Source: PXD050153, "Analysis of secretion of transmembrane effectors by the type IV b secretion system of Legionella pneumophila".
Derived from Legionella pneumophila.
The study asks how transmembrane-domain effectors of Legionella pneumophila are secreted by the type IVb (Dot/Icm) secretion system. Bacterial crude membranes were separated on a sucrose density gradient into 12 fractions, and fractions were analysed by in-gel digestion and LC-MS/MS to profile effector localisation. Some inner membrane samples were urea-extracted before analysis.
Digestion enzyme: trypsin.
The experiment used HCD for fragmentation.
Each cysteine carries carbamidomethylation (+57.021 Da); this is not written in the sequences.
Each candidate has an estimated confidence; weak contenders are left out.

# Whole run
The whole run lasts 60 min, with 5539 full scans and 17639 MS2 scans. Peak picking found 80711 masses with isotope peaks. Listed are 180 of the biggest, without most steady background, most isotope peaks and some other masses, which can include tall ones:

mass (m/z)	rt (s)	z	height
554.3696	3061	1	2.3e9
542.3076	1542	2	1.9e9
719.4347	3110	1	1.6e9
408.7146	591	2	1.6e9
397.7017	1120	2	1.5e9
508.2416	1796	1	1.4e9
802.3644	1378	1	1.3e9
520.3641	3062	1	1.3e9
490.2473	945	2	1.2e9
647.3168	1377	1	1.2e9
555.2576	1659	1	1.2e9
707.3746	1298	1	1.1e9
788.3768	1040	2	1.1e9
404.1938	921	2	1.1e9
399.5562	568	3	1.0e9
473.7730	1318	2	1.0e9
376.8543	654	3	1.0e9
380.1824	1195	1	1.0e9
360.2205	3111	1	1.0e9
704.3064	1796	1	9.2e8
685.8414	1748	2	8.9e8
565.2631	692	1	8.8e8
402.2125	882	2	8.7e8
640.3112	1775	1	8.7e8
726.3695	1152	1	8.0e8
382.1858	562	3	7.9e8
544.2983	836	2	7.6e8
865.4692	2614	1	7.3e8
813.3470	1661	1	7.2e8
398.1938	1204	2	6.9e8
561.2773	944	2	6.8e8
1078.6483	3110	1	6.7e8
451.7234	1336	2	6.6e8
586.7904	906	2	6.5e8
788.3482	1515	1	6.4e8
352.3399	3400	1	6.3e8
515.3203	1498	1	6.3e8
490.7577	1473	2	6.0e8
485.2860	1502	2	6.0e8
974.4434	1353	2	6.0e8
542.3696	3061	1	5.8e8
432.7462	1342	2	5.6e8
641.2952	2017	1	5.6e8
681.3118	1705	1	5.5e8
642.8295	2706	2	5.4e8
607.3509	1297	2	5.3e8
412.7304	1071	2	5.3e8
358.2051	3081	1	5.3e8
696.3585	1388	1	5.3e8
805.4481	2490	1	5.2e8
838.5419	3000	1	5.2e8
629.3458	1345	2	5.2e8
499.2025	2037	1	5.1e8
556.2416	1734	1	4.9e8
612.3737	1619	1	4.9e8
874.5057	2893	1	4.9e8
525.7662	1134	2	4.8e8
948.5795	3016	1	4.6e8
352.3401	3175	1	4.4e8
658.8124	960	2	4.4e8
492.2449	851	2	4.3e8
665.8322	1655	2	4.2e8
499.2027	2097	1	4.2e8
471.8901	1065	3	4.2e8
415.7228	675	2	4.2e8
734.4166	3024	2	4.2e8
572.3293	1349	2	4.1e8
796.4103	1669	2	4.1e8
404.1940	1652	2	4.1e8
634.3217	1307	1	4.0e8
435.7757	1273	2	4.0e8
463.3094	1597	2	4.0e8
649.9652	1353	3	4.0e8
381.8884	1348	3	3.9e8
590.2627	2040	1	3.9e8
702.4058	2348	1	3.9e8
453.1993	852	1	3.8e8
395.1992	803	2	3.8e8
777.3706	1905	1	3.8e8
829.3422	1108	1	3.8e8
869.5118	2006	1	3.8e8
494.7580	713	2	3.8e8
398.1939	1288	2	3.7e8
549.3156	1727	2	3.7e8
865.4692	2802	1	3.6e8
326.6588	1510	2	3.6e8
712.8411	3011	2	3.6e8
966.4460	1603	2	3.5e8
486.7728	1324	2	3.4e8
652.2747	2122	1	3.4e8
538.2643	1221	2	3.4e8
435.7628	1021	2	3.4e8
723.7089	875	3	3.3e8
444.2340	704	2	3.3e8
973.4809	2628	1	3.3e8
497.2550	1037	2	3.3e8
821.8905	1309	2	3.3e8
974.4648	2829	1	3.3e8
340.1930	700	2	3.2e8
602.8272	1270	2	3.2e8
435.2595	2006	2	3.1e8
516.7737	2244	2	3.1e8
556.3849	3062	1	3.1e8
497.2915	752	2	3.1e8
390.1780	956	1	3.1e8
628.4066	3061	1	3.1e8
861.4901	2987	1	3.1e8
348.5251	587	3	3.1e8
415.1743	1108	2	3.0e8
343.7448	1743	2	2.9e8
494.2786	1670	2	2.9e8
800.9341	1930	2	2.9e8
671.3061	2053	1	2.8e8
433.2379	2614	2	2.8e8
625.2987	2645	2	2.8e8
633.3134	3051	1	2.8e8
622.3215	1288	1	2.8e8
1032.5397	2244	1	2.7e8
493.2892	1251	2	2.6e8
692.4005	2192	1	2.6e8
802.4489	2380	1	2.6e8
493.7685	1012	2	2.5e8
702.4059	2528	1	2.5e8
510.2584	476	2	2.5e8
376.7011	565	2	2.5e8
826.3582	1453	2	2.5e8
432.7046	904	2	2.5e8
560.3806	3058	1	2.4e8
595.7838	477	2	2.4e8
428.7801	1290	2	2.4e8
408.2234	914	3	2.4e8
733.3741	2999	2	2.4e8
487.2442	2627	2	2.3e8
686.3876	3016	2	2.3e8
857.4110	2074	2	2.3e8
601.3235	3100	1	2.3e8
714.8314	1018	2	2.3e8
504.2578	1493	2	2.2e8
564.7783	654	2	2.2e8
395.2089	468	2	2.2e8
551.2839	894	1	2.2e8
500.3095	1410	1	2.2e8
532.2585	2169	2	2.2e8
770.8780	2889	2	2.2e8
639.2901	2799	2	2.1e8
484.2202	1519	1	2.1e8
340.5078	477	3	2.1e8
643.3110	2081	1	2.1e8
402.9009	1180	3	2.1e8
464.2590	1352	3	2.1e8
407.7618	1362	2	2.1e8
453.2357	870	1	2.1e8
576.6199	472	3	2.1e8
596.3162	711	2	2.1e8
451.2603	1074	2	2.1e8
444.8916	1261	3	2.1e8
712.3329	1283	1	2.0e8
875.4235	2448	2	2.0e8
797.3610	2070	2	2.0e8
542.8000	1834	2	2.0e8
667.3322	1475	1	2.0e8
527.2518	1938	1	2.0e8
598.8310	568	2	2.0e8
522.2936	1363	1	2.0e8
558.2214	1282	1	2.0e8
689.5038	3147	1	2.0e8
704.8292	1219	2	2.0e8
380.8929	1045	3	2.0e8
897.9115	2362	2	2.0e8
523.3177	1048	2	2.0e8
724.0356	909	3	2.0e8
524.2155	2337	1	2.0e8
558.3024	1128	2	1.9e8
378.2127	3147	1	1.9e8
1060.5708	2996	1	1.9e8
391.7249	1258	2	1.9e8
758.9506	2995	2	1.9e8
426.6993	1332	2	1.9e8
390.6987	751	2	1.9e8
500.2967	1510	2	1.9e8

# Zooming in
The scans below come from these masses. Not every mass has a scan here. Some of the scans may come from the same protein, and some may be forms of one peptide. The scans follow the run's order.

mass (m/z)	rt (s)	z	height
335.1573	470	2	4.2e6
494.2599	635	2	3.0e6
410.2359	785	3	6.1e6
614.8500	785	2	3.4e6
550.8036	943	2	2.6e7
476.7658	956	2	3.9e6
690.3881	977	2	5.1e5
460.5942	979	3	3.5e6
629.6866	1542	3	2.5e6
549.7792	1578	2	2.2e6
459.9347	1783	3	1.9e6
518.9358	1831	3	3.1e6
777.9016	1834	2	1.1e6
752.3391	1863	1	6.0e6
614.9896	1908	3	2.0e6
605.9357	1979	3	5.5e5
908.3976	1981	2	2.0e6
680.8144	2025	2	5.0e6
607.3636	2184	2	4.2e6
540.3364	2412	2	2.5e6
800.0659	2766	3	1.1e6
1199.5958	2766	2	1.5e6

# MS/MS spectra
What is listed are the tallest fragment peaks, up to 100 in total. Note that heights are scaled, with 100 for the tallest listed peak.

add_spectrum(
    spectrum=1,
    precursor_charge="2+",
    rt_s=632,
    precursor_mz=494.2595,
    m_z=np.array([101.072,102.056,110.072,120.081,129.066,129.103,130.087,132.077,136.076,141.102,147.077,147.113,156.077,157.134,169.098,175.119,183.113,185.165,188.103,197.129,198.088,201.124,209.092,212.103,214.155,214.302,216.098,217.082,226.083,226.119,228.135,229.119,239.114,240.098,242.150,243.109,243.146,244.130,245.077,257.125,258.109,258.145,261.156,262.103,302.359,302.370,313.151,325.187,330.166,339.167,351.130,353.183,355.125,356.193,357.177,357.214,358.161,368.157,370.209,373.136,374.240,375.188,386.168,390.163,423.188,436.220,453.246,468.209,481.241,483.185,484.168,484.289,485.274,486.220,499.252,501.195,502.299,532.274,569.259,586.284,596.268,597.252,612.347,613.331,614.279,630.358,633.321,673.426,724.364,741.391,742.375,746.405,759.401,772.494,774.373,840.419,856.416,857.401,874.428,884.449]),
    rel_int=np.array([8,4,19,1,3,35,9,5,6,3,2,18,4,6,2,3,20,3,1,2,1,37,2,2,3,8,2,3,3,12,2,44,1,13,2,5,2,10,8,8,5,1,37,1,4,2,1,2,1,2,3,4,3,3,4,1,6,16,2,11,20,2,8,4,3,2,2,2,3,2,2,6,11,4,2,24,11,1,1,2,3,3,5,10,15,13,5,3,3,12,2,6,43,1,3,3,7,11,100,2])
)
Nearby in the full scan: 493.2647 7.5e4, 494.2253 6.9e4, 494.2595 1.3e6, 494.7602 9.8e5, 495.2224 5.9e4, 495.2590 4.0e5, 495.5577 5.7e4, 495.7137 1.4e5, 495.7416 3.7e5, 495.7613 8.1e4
Hits:
1) IDEQQINK (0.99)
Protein: Poly-beta-hydroxybutyrate polymerase (lpg0599, Q5ZXY1)
Assignments: 101.072 -> imm Q, 102.056 -> imm E, 129.103 -> y1-H2O, 130.087 -> y1-NH3, 147.113 -> y1, 201.124 -> a2, 214.155 -> int(QI-CO), 217.082 -> int(DE-CO), 228.135 -> int(IN), 229.119 -> b2, 240.098 -> int(EQ-H2O), 242.150 -> int(QI), 243.146 -> y2-H2O, 244.130 -> y2-NH3, 245.077 -> int(DE), 257.125 -> int(QQ), 258.109 -> int(EQ), 261.156 -> y2, 330.166 -> a3, 355.125 -> int(DEQ-H2O), 356.193 -> int(QIN), 357.214 -> y3-NH3, 358.161 -> b3, 368.157 -> int(EQQ-H2O), 370.209 -> int(QQI), 373.136 -> int(DEQ), 374.240 -> y3, 386.168 -> int(EQQ), 468.209 -> b4-H2O, 484.289 -> y4-H2O, 485.274 -> y4-NH3, 486.220 -> b4, 499.252 -> int(EQQI), 501.195 -> int(DEQQ), 502.299 -> y4, 586.284 -> a5, 596.268 -> b5-H2O, 597.252 -> b5-NH3, 613.331 -> y5-NH3, 614.279 -> b5, 630.358 -> y5, 741.391 -> y6-H2O, 742.375 -> y6-NH3, 759.401 -> y6, 856.416 -> y7-H2O, 857.401 -> y7-NH3, 874.428 -> y7

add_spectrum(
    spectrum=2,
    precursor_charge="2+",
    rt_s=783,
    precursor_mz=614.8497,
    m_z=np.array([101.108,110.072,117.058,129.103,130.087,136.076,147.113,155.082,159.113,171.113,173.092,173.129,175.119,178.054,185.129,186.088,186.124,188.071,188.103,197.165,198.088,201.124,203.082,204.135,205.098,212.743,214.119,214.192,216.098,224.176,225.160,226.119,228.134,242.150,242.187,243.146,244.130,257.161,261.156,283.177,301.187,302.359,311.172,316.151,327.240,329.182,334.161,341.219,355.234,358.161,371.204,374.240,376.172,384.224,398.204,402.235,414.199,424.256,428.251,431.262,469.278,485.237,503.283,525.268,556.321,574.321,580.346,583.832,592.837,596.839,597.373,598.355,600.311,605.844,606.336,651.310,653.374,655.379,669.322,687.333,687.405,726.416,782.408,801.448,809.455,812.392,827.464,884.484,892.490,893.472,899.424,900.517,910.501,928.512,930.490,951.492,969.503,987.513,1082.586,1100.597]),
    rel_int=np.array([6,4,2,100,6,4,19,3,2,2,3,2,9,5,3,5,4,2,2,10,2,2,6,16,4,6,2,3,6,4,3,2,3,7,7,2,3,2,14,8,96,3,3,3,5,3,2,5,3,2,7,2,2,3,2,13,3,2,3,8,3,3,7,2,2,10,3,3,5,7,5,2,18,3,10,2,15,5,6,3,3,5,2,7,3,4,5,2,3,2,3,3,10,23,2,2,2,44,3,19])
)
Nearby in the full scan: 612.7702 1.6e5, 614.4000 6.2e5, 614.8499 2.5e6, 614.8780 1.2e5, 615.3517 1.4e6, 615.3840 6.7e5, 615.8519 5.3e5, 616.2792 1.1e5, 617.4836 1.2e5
Hits:
1) KIGENLATTPGK (0.99)
Protein: Poly-beta-hydroxybutyrate polymerase (lpg0599, Q5ZXY1)
Assignments: 101.108 -> a1, 129.103 -> y1-H2O, 130.087 -> y1-NH3, 147.113 -> y1, 155.082 -> int(PG), 171.113 -> int(IG), 173.092 -> int(AT), 185.129 -> int(LA), 186.124 -> y2-H2O, 204.135 -> y2, 214.192 -> a2, 224.176 -> b2-H2O, 225.160 -> b2-NH3, 228.134 -> int(NL), 242.187 -> b2, 283.177 -> y3-H2O, 301.187 -> y3, 384.224 -> y4-H2O, 402.235 -> y4, 414.199 -> int(IGEN), 428.251 -> b4, 503.283 -> y5, 525.268 -> b5-NH3, 574.321 -> y6, 605.844 -> precursor-H2O^2+, 606.336 -> precursor-NH3^2+, 655.379 -> b6, 687.405 -> y7, 726.416 -> b7, 801.448 -> y8, 809.455 -> b8-H2O, 827.464 -> b8, 900.517 -> a9, 910.501 -> b9-H2O, 928.512 -> b9, 930.490 -> y9, 969.503 -> y10-H2O, 987.513 -> y10, 1082.586 -> b11, 1100.597 -> y11

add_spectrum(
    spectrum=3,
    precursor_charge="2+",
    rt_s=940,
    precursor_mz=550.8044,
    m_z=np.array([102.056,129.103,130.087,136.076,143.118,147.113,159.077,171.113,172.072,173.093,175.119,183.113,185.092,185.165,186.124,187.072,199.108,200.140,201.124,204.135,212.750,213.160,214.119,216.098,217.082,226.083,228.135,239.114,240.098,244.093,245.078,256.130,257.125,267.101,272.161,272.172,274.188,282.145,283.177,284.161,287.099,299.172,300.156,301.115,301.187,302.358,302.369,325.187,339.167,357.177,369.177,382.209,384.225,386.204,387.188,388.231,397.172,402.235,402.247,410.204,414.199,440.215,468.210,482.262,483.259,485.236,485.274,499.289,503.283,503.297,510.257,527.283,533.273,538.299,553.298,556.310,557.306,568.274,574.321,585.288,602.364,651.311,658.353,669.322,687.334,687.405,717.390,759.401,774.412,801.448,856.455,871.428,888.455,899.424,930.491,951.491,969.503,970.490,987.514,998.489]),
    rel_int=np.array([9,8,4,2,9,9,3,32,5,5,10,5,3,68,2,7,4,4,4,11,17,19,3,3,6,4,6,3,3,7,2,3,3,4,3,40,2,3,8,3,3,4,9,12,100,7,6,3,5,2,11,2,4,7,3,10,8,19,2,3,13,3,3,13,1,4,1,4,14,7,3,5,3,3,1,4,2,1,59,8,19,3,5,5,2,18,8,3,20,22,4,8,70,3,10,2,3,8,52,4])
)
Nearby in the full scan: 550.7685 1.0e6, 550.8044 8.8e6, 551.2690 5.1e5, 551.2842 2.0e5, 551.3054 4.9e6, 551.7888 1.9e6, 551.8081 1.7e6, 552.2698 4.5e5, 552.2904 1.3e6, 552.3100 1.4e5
Against scan 2, this peptide measures about 128.09 Da lighter. Recurring here: scan 2's y3, y4, y5, y6, y7, y8, y9 and y10. Shifted by that mass: scan 2's b4 to 300.156 (b3 here), b6 to 527.283 (b5 here).
Hits:
1) IGENLATTPGK (0.99)
Protein: Poly-beta-hydroxybutyrate polymerase (lpg0599, Q5ZXY1)
Assignments: 102.056 -> imm E, 129.103 -> y1-H2O, 130.087 -> y1-NH3, 143.118 -> a2, 147.113 -> y1, 159.077 -> int(GE-CO), 171.113 -> b2, 173.093 -> int(AT), 186.124 -> y2-H2O, 187.072 -> int(GE), 199.108 -> int(TP), 200.140 -> int(NL-CO), 204.135 -> y2, 216.098 -> int(EN-CO), 226.083 -> int(EN-H2O), 228.135 -> int(NL), 244.093 -> int(EN), 256.130 -> int(TPG), 272.161 -> a3, 282.145 -> b3-H2O, 283.177 -> y3-H2O, 284.161 -> y3-NH3, 299.172 -> int(NLA), 300.156 -> b3, 301.115 -> int(GEN), 301.187 -> y3, 339.167 -> int(ENL-H2O), 357.177 -> int(ENL), 384.225 -> y4-H2O, 386.204 -> a4, 397.172 -> b4-NH3, 402.235 -> y4, 414.199 -> b4, 485.274 -> y5-H2O, 499.289 -> a5, 503.283 -> y5, 510.257 -> b5-NH3, 527.283 -> b5, 556.310 -> y6-H2O, 574.321 -> y6, 687.405 -> y7, 801.448 -> y8, 930.491 -> y9, 969.503 -> y10-H2O, 970.490 -> y10-NH3, 987.514 -> y10

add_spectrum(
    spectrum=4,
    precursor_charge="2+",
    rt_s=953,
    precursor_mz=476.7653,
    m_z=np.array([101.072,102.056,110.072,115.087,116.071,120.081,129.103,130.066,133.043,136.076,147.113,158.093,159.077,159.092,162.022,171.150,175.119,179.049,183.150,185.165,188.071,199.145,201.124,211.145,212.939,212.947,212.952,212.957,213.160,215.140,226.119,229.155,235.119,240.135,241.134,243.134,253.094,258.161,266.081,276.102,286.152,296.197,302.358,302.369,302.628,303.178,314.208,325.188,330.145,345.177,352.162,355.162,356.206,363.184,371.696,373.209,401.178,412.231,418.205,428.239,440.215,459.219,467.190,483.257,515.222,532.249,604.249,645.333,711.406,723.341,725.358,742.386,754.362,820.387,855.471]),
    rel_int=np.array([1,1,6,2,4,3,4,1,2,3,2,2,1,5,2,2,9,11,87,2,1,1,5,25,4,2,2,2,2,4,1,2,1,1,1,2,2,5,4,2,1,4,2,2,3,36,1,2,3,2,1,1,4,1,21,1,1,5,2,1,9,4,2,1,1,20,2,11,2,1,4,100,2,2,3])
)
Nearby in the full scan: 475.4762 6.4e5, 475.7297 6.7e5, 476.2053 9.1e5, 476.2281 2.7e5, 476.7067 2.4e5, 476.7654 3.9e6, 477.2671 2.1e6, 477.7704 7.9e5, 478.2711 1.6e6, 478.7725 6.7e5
Hits:
1) PLPINDQR (0.99)
Protein: Poly-beta-hydroxybutyrate polymerase (lpg0599, Q5ZXY1)
Assignments: 101.072 -> imm Q, 158.093 -> y1-NH3, 175.119 -> y1, 183.150 -> a2, 211.145 -> b2, 286.152 -> y2-NH3, 303.178 -> y2, 325.188 -> int(PIN), 363.184 -> y6-NH3^2+, 371.696 -> y6^2+, 401.178 -> y3-NH3, 418.205 -> y3, 428.239 -> y7^2+, 440.215 -> int(PIND), 515.222 -> y4-NH3, 532.249 -> y4, 645.333 -> y5, 725.358 -> y6-NH3, 742.386 -> y6, 855.471 -> y7

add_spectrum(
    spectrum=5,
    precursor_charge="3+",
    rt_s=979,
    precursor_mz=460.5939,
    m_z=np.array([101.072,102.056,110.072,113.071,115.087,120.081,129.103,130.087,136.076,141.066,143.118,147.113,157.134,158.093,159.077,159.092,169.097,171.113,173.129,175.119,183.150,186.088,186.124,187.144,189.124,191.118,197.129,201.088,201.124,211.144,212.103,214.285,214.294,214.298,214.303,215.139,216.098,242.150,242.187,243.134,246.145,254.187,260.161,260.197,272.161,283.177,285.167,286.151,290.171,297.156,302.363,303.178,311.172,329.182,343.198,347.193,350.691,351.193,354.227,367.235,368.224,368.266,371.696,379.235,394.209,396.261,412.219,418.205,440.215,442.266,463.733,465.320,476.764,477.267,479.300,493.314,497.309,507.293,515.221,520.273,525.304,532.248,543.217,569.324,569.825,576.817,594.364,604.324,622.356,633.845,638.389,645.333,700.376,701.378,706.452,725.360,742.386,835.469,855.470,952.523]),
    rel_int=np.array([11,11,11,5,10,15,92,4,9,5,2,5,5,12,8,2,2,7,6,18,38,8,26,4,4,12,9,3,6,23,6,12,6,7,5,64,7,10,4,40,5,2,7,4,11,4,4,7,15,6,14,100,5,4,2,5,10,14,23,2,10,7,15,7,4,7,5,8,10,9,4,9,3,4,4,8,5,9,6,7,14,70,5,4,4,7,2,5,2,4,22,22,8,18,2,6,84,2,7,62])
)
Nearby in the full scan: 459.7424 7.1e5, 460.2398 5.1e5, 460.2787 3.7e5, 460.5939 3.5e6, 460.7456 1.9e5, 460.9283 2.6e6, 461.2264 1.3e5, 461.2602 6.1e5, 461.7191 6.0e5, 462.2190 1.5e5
Against scan 4, this peptide measures about 427.24 Da heavier. Recurring here: scan 4's y1, y2, y3, y4, y5, y6, y6^2+ and y7. Shifted by that mass: that scan's b2 to 638.389 (b6 here).
Hits:
1) LEGKPLPINDQR (0.99)
Protein: Poly-beta-hydroxybutyrate polymerase (lpg0599, Q5ZXY1)
Assignments: 101.072 -> imm Q, 102.056 -> imm E, 158.093 -> y1-NH3, 175.119 -> y1, 183.150 -> int(PL-CO), 186.124 -> int(GK), 211.144 -> int(PL), 215.139 -> a2, 243.134 -> b2, 272.161 -> a3, 283.177 -> int(GKP), 285.167 -> y2-H2O, 286.151 -> y2-NH3, 303.178 -> y2, 368.224 -> b7^2+, 371.696 -> y6^2+, 396.261 -> int(GKPL), 412.219 -> int(EGKP), 418.205 -> y3, 440.215 -> int(PIND), 476.764 -> y8^2+, 497.309 -> a5, 507.293 -> b5-H2O, 515.221 -> y4-NH3, 525.304 -> b5, 532.248 -> y4, 569.324 -> y10^2+, 569.825 -> y10^2+ isotope, 633.845 -> y11^2+, 638.389 -> b6, 645.333 -> y5, 725.360 -> y6-NH3, 742.386 -> y6, 855.470 -> y7, 952.523 -> y8

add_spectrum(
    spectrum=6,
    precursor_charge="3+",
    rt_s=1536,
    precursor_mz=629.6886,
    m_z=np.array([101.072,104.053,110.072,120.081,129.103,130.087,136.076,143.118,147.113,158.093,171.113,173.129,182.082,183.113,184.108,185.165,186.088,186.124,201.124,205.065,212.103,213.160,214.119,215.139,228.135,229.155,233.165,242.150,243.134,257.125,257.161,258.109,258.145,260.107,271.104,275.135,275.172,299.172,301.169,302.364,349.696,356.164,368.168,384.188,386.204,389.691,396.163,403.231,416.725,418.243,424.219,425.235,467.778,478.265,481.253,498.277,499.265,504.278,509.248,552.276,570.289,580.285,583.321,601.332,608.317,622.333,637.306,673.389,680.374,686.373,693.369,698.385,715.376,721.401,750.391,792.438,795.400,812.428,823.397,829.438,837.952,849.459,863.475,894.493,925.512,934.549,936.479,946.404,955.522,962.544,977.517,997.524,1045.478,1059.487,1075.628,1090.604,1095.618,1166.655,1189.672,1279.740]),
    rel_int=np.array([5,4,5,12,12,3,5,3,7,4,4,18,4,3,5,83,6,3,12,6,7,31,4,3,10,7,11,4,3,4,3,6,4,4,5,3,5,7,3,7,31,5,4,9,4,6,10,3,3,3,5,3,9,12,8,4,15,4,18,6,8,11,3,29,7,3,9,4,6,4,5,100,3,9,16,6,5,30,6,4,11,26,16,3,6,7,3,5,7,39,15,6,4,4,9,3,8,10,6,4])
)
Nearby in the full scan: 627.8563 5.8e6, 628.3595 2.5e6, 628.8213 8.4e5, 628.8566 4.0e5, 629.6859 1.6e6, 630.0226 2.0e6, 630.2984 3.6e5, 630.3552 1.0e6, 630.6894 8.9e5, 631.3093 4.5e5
Hits:
1) VLGGSGHIAGIINPPTQQK (0.99)
Protein: Poly-beta-hydroxybutyrate polymerase (lpg0599, Q5ZXY1)
Assignments: 101.072 -> imm Q, 110.072 -> imm H, 129.103 -> y1-H2O, 130.087 -> y1-NH3, 143.118 -> int(LG-CO), 147.113 -> y1, 171.113 -> int(LG), 184.108 -> int(NP-CO), 185.165 -> a2, 212.103 -> int(NP), 213.160 -> b2, 228.135 -> int(IN), 242.150 -> int(IAG), 257.125 -> int(QQ), 257.161 -> y2-H2O, 258.145 -> y2-NH3, 275.172 -> y2, 301.169 -> y5^2+, 349.696 -> y6^2+, 386.204 -> y3-NH3, 403.231 -> y3, 424.219 -> int(PPTQ), 425.235 -> b10^2+, 504.278 -> y4, 552.276 -> int(PPTQQ), 583.321 -> y5-H2O, 601.332 -> y5, 608.317 -> b7, 680.374 -> y6-H2O, 698.385 -> y6, 721.401 -> b8, 792.438 -> b9, 795.400 -> y7-NH3, 812.428 -> y7, 829.438 -> y17-NH3^2+, 837.952 -> y17^2+, 849.459 -> b10, 894.493 -> y18^2+, 925.512 -> y8, 934.549 -> a11, 962.544 -> b11, 1075.628 -> b12, 1095.618 -> y10, 1166.655 -> y11, 1189.672 -> b13, 1279.740 -> y12

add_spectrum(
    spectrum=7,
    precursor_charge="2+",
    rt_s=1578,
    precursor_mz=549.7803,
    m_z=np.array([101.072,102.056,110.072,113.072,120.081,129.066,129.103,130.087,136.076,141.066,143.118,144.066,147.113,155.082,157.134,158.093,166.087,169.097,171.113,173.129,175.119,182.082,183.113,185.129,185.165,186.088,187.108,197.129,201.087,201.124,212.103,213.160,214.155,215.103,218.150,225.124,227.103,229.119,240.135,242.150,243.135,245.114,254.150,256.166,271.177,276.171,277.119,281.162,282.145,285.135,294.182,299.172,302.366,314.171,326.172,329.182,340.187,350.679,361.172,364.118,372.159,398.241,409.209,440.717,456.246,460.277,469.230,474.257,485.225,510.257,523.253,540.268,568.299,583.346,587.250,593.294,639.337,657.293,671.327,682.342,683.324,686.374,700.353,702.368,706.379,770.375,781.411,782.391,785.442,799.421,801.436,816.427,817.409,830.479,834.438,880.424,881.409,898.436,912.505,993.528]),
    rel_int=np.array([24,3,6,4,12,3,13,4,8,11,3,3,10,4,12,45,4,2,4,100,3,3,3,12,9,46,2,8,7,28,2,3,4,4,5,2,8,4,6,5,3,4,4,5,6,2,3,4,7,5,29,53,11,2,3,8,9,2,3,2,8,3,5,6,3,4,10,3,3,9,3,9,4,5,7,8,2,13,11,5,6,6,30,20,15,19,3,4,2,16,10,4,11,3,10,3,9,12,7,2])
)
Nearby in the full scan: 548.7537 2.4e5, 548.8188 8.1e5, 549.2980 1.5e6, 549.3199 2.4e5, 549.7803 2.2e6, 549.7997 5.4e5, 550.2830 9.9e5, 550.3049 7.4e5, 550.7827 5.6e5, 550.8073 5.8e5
Hits:
1) SLQIM(+15.99)TDFK (0.99)
Protein: Poly-beta-hydroxybutyrate polymerase (lpg0599, Q5ZXY1)
Assignments: 101.072 -> imm Q, 120.081 -> imm F, 129.103 -> y1-H2O, 130.087 -> y1-NH3, 147.113 -> y1, 173.129 -> a2, 183.113 -> b2-H2O, 201.124 -> b2, 276.171 -> y2-H2O, 294.182 -> y2, 329.182 -> b3, 364.118 -> int(M(+15.99)TD), 409.209 -> y3, 440.717 -> y7-H2O^2+, 510.257 -> y4, 593.294 -> y5-CH4SO, 657.293 -> y5, 706.379 -> y6-CH4SO, 770.375 -> y6, 834.438 -> y7-CH4SO, 880.424 -> y7-H2O, 881.409 -> y7-NH3, 898.436 -> y7

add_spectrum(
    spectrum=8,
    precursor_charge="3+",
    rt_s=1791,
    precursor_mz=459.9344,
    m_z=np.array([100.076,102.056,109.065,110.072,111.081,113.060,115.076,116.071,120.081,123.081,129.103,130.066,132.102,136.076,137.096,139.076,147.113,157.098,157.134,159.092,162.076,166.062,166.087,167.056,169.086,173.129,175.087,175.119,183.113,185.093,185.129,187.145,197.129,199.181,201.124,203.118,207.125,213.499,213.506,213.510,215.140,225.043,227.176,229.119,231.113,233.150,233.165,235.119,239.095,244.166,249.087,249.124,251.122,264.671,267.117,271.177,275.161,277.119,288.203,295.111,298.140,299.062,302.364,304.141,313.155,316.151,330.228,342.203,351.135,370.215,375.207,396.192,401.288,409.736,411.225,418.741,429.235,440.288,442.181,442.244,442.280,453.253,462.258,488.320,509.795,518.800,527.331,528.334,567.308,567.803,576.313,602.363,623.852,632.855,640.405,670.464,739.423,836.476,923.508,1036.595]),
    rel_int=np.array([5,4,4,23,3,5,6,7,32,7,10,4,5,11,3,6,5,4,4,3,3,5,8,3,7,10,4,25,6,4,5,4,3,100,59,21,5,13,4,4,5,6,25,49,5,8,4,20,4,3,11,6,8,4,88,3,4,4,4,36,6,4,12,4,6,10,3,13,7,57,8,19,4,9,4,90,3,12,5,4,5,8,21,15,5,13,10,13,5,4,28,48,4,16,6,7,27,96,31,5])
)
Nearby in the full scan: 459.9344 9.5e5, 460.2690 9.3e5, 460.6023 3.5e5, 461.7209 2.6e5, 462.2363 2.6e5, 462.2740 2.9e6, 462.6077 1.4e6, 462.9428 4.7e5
Hits:
1) ILDLSPHNSLIR (0.99)
Protein: Poly-beta-hydroxybutyrate polymerase (lpg0599, Q5ZXY1)
Assignments: 110.072 -> imm H, 157.098 -> int(SP-CO), 173.129 -> int(LS-CO), 175.119 -> y1, 183.113 -> int(LS-H2O), 185.093 -> int(SP), 199.181 -> a2, 201.124 -> int(LS), 207.125 -> int(PH-CO), 227.176 -> b2, 229.119 -> int(LD), 235.119 -> int(PH), 271.177 -> y2-NH3, 288.203 -> y2, 298.140 -> int(DLS-H2O), 316.151 -> int(DLS), 342.203 -> b3, 370.215 -> y6^2+, 401.288 -> y3, 409.736 -> y7-H2O^2+, 418.741 -> y7^2+, 429.235 -> int(LDLS), 453.253 -> y8-H2O^2+, 462.258 -> y8^2+, 488.320 -> y4, 509.795 -> y9-H2O^2+, 518.800 -> y9^2+, 567.308 -> y10-H2O^2+, 567.803 -> y10-NH3^2+, 576.313 -> y10^2+, 602.363 -> y5, 623.852 -> y11-H2O^2+, 632.855 -> y11^2+, 739.423 -> y6, 836.476 -> y7, 923.508 -> y8, 1036.595 -> y9

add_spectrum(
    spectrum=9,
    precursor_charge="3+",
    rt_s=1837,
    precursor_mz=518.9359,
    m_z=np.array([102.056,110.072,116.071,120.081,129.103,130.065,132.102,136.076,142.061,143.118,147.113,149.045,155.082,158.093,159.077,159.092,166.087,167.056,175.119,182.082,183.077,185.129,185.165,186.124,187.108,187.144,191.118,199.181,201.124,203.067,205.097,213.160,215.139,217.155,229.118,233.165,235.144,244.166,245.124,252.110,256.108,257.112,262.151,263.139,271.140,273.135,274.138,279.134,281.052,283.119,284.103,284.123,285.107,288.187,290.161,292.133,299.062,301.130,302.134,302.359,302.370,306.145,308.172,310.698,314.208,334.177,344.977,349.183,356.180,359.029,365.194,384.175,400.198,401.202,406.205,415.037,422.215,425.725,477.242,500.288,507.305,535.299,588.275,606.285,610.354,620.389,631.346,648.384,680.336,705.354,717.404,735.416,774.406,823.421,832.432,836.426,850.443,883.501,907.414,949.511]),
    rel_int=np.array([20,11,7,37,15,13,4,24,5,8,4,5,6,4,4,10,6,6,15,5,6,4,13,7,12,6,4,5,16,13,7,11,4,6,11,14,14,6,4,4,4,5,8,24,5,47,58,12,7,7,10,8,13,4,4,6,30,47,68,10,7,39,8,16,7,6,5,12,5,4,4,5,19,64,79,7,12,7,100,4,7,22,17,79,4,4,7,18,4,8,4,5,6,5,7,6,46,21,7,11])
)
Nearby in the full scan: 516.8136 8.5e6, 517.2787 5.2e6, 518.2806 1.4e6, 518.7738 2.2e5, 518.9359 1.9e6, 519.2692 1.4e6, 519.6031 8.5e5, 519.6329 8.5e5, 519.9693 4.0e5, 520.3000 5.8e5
Hits:
1) GLHNLLSDVEAGSSR (0.99)
Protein: Poly-beta-hydroxybutyrate polymerase (lpg0599, Q5ZXY1)
Assignments: 102.056 -> imm E, 110.072 -> imm H, 143.118 -> a2, 158.093 -> y1-NH3, 175.119 -> y1, 245.124 -> y2-NH3, 262.151 -> y2, 284.123 -> int(SDV-H2O), 290.161 -> b3-H2O, 302.134 -> int(SDV), 308.172 -> b3, 314.208 -> int(LLS), 349.183 -> y3, 365.194 -> int(LHN), 406.205 -> y4, 422.215 -> b4, 425.725 -> b8^2+, 477.242 -> y5, 507.305 -> a5, 535.299 -> b5, 588.275 -> y6-H2O, 606.285 -> y6, 620.389 -> a6, 648.384 -> b6, 705.354 -> y7, 717.404 -> b7-H2O, 735.416 -> b7, 832.432 -> b8-H2O, 850.443 -> b8, 907.414 -> y9, 949.511 -> b9

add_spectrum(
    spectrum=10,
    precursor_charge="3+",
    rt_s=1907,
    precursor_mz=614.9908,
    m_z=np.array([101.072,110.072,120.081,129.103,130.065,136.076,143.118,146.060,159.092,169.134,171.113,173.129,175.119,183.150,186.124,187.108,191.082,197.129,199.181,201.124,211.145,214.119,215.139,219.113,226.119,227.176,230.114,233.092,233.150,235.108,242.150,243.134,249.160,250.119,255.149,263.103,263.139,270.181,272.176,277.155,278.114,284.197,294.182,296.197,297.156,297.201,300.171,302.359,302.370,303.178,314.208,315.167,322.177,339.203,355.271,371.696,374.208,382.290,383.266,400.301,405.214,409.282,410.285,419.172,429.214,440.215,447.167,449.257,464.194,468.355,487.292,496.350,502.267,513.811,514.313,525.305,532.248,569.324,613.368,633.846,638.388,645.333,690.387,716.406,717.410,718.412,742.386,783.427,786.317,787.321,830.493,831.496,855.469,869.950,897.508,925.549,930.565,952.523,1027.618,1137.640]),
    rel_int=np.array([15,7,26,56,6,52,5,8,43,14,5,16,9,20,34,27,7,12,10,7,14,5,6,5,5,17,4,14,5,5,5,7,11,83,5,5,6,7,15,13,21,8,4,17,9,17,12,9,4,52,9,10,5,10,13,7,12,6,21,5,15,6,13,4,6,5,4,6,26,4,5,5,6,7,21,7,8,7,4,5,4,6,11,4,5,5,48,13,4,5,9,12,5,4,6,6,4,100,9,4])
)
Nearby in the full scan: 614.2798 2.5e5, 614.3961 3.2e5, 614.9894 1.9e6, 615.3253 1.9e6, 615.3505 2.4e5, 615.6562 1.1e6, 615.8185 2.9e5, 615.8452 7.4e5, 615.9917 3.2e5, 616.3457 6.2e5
Relative to scan 5, the neutral mass is about 463.19 Da heavier. The peaks in common include that scan's y4, y5, y6, y6^2+, y7, y8, y10^2+ and y11^2+.
Hits:
1) NYWLEGKPLPINDQR (0.99)
Protein: Poly-beta-hydroxybutyrate polymerase (lpg0599, Q5ZXY1)
Assignments: 101.072 -> imm Q, 136.076 -> imm Y, 159.092 -> imm W, 175.119 -> y1, 250.119 -> a2, 278.114 -> b2, 297.156 -> int(EGK-H2O), 303.178 -> y2, 315.167 -> int(EGK), 371.696 -> y6^2+, 429.214 -> int(WLE), 440.215 -> int(PIND), 447.167 -> b3-NH3, 464.194 -> b3, 532.248 -> y4, 569.324 -> y10^2+, 633.846 -> y11^2+, 645.333 -> y5, 690.387 -> y12^2+, 742.386 -> y6, 783.427 -> y13^2+, 855.469 -> y7, 952.523 -> y8, 1137.640 -> y10

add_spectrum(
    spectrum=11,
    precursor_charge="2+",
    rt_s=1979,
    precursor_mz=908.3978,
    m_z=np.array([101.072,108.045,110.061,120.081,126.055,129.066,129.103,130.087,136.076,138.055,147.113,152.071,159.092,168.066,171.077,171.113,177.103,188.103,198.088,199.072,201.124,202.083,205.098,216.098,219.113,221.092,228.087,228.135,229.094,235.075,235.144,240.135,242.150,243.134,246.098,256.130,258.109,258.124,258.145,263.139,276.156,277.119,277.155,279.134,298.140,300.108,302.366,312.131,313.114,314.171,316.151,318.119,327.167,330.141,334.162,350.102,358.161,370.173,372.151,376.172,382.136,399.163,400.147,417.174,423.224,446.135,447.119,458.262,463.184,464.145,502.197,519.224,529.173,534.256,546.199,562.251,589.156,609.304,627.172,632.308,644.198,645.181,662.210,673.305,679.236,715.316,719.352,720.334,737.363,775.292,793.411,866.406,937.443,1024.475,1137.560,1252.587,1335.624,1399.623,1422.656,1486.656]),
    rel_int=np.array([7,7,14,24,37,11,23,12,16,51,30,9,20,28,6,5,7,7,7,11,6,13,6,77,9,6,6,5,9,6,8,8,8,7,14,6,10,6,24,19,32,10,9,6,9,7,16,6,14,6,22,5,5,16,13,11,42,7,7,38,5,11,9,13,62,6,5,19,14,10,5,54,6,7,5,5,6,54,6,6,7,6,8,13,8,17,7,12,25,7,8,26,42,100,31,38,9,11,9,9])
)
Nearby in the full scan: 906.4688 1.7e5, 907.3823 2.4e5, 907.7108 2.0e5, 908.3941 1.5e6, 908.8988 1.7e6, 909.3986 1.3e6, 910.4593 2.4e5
Hits:
1) TNNSM(+15.99)DLSAEQWFEK (0.99)
Protein: Poly-beta-hydroxybutyrate polymerase (lpg0599, Q5ZXY1)
Assignments: 101.072 -> imm Q, 120.081 -> imm F, 129.103 -> y1-H2O, 130.087 -> y1-NH3, 147.113 -> y1, 159.092 -> imm W, 188.103 -> a2, 198.088 -> b2-H2O, 199.072 -> b2-NH3, 201.124 -> int(LS), 202.083 -> int(NS), 216.098 -> b2, 229.094 -> int(NN), 235.075 -> int(SM(+15.99)), 258.109 -> int(EQ), 258.145 -> y2-H2O, 276.156 -> y2, 277.119 -> int(FE), 298.140 -> int(DLS-H2O), 312.131 -> b3-H2O, 313.114 -> b3-NH3, 316.151 -> int(DLS), 330.141 -> b3, 350.102 -> int(SM(+15.99)D), 399.163 -> b4-H2O, 400.147 -> b4-NH3, 417.174 -> b4, 423.224 -> y3, 463.184 -> int(SM(+15.99)DL), 464.145 -> int(NSM(+15.99)D), 546.199 -> b5-H2O, 609.304 -> y4, 662.210 -> b6-NH3, 679.236 -> b6, 719.352 -> y5-H2O, 720.334 -> y5-NH3, 737.363 -> y5, 775.292 -> b7-NH3, 866.406 -> y6, 937.443 -> y7, 1024.475 -> y8, 1137.560 -> y9, 1252.587 -> y10, 1335.624 -> y11-CH4SO, 1399.623 -> y11, 1422.656 -> y12-CH4SO, 1486.656 -> y12

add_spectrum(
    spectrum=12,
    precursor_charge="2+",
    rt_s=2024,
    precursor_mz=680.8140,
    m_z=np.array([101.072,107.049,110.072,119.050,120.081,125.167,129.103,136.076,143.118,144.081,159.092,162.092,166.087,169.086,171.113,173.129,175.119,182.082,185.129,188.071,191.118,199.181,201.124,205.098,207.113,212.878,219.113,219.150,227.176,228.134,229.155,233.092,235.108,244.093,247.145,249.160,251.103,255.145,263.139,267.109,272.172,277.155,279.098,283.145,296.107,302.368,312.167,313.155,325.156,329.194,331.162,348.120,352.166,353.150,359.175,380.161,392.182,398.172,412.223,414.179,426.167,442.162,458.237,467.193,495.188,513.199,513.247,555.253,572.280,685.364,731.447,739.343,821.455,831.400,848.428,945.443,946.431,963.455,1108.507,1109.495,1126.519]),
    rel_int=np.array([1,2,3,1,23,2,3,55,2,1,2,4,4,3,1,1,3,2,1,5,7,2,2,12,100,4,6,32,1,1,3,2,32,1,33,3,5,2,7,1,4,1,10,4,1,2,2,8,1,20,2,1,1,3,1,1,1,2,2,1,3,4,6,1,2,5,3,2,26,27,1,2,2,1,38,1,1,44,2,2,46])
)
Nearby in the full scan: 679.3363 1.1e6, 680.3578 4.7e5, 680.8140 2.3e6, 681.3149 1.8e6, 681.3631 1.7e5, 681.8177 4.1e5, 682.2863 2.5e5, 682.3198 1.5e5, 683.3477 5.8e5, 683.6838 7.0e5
Hits:
1) SFYDYLNEGPR (0.99)
Protein: Poly-beta-hydroxybutyrate polymerase (lpg0599, Q5ZXY1)
Assignments: 120.081 -> imm F, 136.076 -> imm Y, 175.119 -> y1, 207.113 -> a2, 228.134 -> int(LN), 235.108 -> b2, 244.093 -> int(NE), 249.160 -> int(YL-CO), 251.103 -> int(YD-CO), 255.145 -> y2-NH3, 272.172 -> y2, 277.155 -> int(YL), 279.098 -> int(YD), 312.167 -> y3-NH3, 329.194 -> y3, 380.161 -> b3-H2O, 392.182 -> int(DYL), 398.172 -> b3, 426.167 -> int(FYD), 442.162 -> int(YDY), 458.237 -> y4, 495.188 -> b4-H2O, 513.199 -> b4, 555.253 -> y5-NH3, 572.280 -> y5, 685.364 -> y6, 831.400 -> y7-NH3, 848.428 -> y7, 945.443 -> y8-H2O, 946.431 -> y8-NH3, 963.455 -> y8, 1108.507 -> y9-H2O, 1109.495 -> y9-NH3, 1126.519 -> y9

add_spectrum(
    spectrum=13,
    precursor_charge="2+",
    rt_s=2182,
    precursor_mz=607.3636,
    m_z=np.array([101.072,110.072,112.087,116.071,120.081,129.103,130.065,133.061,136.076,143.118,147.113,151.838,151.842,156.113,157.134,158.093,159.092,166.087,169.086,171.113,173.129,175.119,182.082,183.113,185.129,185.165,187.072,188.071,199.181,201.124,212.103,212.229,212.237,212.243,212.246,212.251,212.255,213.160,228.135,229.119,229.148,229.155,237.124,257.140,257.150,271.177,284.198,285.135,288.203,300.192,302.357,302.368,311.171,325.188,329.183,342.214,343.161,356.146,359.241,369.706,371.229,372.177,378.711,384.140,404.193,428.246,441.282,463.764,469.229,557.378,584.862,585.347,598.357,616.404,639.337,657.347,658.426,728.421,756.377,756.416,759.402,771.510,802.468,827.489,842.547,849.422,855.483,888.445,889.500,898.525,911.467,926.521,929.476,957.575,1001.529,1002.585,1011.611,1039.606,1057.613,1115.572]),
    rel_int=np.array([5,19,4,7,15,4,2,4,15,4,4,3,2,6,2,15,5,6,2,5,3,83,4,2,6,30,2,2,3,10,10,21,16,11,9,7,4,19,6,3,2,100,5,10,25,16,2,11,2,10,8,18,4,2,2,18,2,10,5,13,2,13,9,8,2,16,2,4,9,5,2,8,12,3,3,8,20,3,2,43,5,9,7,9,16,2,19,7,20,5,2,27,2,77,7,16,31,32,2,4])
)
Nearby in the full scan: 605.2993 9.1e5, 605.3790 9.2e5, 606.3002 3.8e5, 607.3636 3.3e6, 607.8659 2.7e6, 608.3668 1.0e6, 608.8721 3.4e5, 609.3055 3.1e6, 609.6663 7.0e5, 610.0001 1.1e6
Hits: not identified

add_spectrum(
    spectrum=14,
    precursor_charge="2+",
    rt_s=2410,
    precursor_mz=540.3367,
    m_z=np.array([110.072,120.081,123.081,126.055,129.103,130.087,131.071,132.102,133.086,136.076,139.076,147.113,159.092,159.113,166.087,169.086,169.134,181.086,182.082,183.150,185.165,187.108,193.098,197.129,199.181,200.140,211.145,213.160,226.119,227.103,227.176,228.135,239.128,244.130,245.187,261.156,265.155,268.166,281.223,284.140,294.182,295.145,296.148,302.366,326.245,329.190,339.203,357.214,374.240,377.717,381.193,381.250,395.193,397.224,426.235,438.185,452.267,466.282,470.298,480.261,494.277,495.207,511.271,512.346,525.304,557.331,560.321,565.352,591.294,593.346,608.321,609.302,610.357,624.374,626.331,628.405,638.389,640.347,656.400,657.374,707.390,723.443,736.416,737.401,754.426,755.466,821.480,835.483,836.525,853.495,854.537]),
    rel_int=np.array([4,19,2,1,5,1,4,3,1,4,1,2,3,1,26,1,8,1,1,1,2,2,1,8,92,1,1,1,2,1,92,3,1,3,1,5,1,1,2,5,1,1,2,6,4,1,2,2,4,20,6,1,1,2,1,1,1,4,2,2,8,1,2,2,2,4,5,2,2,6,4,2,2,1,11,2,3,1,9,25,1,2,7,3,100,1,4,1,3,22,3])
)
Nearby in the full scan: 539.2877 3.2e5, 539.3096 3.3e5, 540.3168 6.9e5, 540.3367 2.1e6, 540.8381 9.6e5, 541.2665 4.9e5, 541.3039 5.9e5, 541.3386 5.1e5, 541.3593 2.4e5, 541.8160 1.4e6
Hits:
1) LIVPPWINK (0.99)
Protein: Poly-beta-hydroxybutyrate polymerase (lpg0599, Q5ZXY1)
Assignments: 129.103 -> y1-H2O, 130.087 -> y1-NH3, 147.113 -> y1, 159.092 -> imm W, 169.134 -> int(VP-CO), 185.165 -> int(IV-CO), 197.129 -> int(VP), 199.181 -> a2, 200.140 -> int(IN-CO), 213.160 -> int(IV), 227.176 -> b2, 228.135 -> int(IN), 244.130 -> y2-NH3, 261.156 -> y2, 284.140 -> int(PW), 294.182 -> int(VPP), 326.245 -> b3, 329.190 -> y5^2+, 357.214 -> y3-NH3, 374.240 -> y3, 377.717 -> y6^2+, 381.193 -> int(PPW), 397.224 -> int(PWI), 480.261 -> int(VPPW), 494.277 -> int(PPWI), 511.271 -> int(PWIN), 560.321 -> y4, 608.321 -> int(PPWIN), 640.347 -> y5-NH3, 657.374 -> y5, 737.401 -> y6-NH3, 754.426 -> y6, 853.495 -> y7

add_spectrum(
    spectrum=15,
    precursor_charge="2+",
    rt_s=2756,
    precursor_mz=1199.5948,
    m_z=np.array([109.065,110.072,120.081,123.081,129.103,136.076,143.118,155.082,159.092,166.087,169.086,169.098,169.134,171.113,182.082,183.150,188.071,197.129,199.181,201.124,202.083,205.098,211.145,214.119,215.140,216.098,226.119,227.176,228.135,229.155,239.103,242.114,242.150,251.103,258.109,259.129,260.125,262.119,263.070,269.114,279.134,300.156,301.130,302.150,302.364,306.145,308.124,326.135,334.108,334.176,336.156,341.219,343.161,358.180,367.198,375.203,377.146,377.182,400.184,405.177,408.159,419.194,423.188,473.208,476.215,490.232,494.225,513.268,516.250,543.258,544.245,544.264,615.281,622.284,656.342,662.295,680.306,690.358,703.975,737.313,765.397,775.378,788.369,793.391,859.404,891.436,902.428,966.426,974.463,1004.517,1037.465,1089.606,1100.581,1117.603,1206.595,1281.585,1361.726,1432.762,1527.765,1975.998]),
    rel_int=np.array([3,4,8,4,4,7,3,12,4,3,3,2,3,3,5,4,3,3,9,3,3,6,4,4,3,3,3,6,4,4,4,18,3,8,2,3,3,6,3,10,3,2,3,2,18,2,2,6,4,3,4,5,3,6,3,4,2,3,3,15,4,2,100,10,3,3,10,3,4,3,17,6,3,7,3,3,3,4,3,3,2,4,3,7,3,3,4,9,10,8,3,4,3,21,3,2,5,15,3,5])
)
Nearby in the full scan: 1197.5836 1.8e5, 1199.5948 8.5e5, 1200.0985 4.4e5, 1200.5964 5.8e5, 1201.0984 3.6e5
Hits:
1) LINSPDINHLPFAPIM(+15.99)DAPGSY (0.99)
Protein: Poly-beta-hydroxybutyrate polymerase (lpg0599, Q5ZXY1)
Assignments: 110.072 -> imm H, 120.081 -> imm F, 136.076 -> imm Y, 155.082 -> int(PG), 169.098 -> int(AP), 182.082 -> y1, 183.150 -> int(LP-CO), 199.181 -> a2, 202.083 -> int(NS), 211.145 -> int(LP), 226.119 -> int(APG), 227.176 -> b2, 228.135 -> int(IN), 242.114 -> int(PGS), 251.103 -> y2-H2O, 263.070 -> int(M(+15.99)D), 269.114 -> y2, 308.124 -> y3-H2O, 326.135 -> y3, 334.108 -> int(M(+15.99)DA), 341.219 -> b3, 343.161 -> int(DIN), 358.180 -> int(PIM(+15.99)), 405.177 -> y4-H2O, 423.188 -> y4, 473.208 -> int(PIM(+15.99)D), 476.215 -> y5-H2O, 494.225 -> y5, 544.245 -> int(PIM(+15.99)DA), 690.358 -> int(PDINHL), 902.428 -> y9-CH4SO, 966.426 -> y9, 1004.517 -> b9, 1037.465 -> y10, 1089.606 -> a10, 1100.581 -> b10-NH3, 1117.603 -> b10, 1281.585 -> y12, 1361.726 -> b12, 1432.762 -> b13, 1975.998 -> b18

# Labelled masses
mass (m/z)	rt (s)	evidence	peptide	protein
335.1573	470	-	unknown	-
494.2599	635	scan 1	IDEQQINK	Poly-beta-hydroxybutyrate polymerase (Q5ZXY1)
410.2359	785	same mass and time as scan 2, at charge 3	KIGENLATTPGK	Poly-beta-hydroxybutyrate polymerase (Q5ZXY1)
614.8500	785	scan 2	KIGENLATTPGK	Poly-beta-hydroxybutyrate polymerase (Q5ZXY1)
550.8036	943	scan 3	IGENLATTPGK	Poly-beta-hydroxybutyrate polymerase (Q5ZXY1)
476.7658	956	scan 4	PLPINDQR	Poly-beta-hydroxybutyrate polymerase (Q5ZXY1)
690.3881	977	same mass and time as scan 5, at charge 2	LEGKPLPINDQR	Poly-beta-hydroxybutyrate polymerase (Q5ZXY1)
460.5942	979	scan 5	LEGKPLPINDQR	Poly-beta-hydroxybutyrate polymerase (Q5ZXY1)
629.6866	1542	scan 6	VLGGSGHIAGIINPPTQQK	Poly-beta-hydroxybutyrate polymerase (Q5ZXY1)
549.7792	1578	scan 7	SLQIM(+15.99)TDFK	Poly-beta-hydroxybutyrate polymerase (Q5ZXY1)
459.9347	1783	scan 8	ILDLSPHNSLIR	Poly-beta-hydroxybutyrate polymerase (Q5ZXY1)
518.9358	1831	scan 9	GLHNLLSDVEAGSSR	Poly-beta-hydroxybutyrate polymerase (Q5ZXY1)
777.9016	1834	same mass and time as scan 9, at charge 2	GLHNLLSDVEAGSSR	Poly-beta-hydroxybutyrate polymerase (Q5ZXY1)
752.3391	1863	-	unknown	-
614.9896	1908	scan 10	NYWLEGKPLPINDQR	Poly-beta-hydroxybutyrate polymerase (Q5ZXY1)
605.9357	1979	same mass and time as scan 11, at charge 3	TNNSM(+15.99)DLSAEQWFEK	Poly-beta-hydroxybutyrate polymerase (Q5ZXY1)
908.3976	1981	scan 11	TNNSM(+15.99)DLSAEQWFEK	Poly-beta-hydroxybutyrate polymerase (Q5ZXY1)
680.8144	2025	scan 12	SFYDYLNEGPR	Poly-beta-hydroxybutyrate polymerase (Q5ZXY1)
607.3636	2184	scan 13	unknown	-
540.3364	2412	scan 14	LIVPPWINK	Poly-beta-hydroxybutyrate polymerase (Q5ZXY1)
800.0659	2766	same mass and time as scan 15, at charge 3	LINSPDINHLPFAPIM(+15.99)DAPGSY	Poly-beta-hydroxybutyrate polymerase (Q5ZXY1)
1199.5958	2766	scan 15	LINSPDINHLPFAPIM(+15.99)DAPGSY	Poly-beta-hydroxybutyrate polymerase (Q5ZXY1)

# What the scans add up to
- Scans 1, 2, 3, 4, 5, 6, 7, 8, 9, 10, 11, 12, 14 and 15: 14 peptides of Poly-beta-hydroxybutyrate polymerase (lpg0599, Q5ZXY1). These scans cover residues 24-32, 86-100, 182-196, 208-219, 245-253, 256-267, 292-302, 366-373, 501-519, 524-538 and 561-582 of its 586 residues.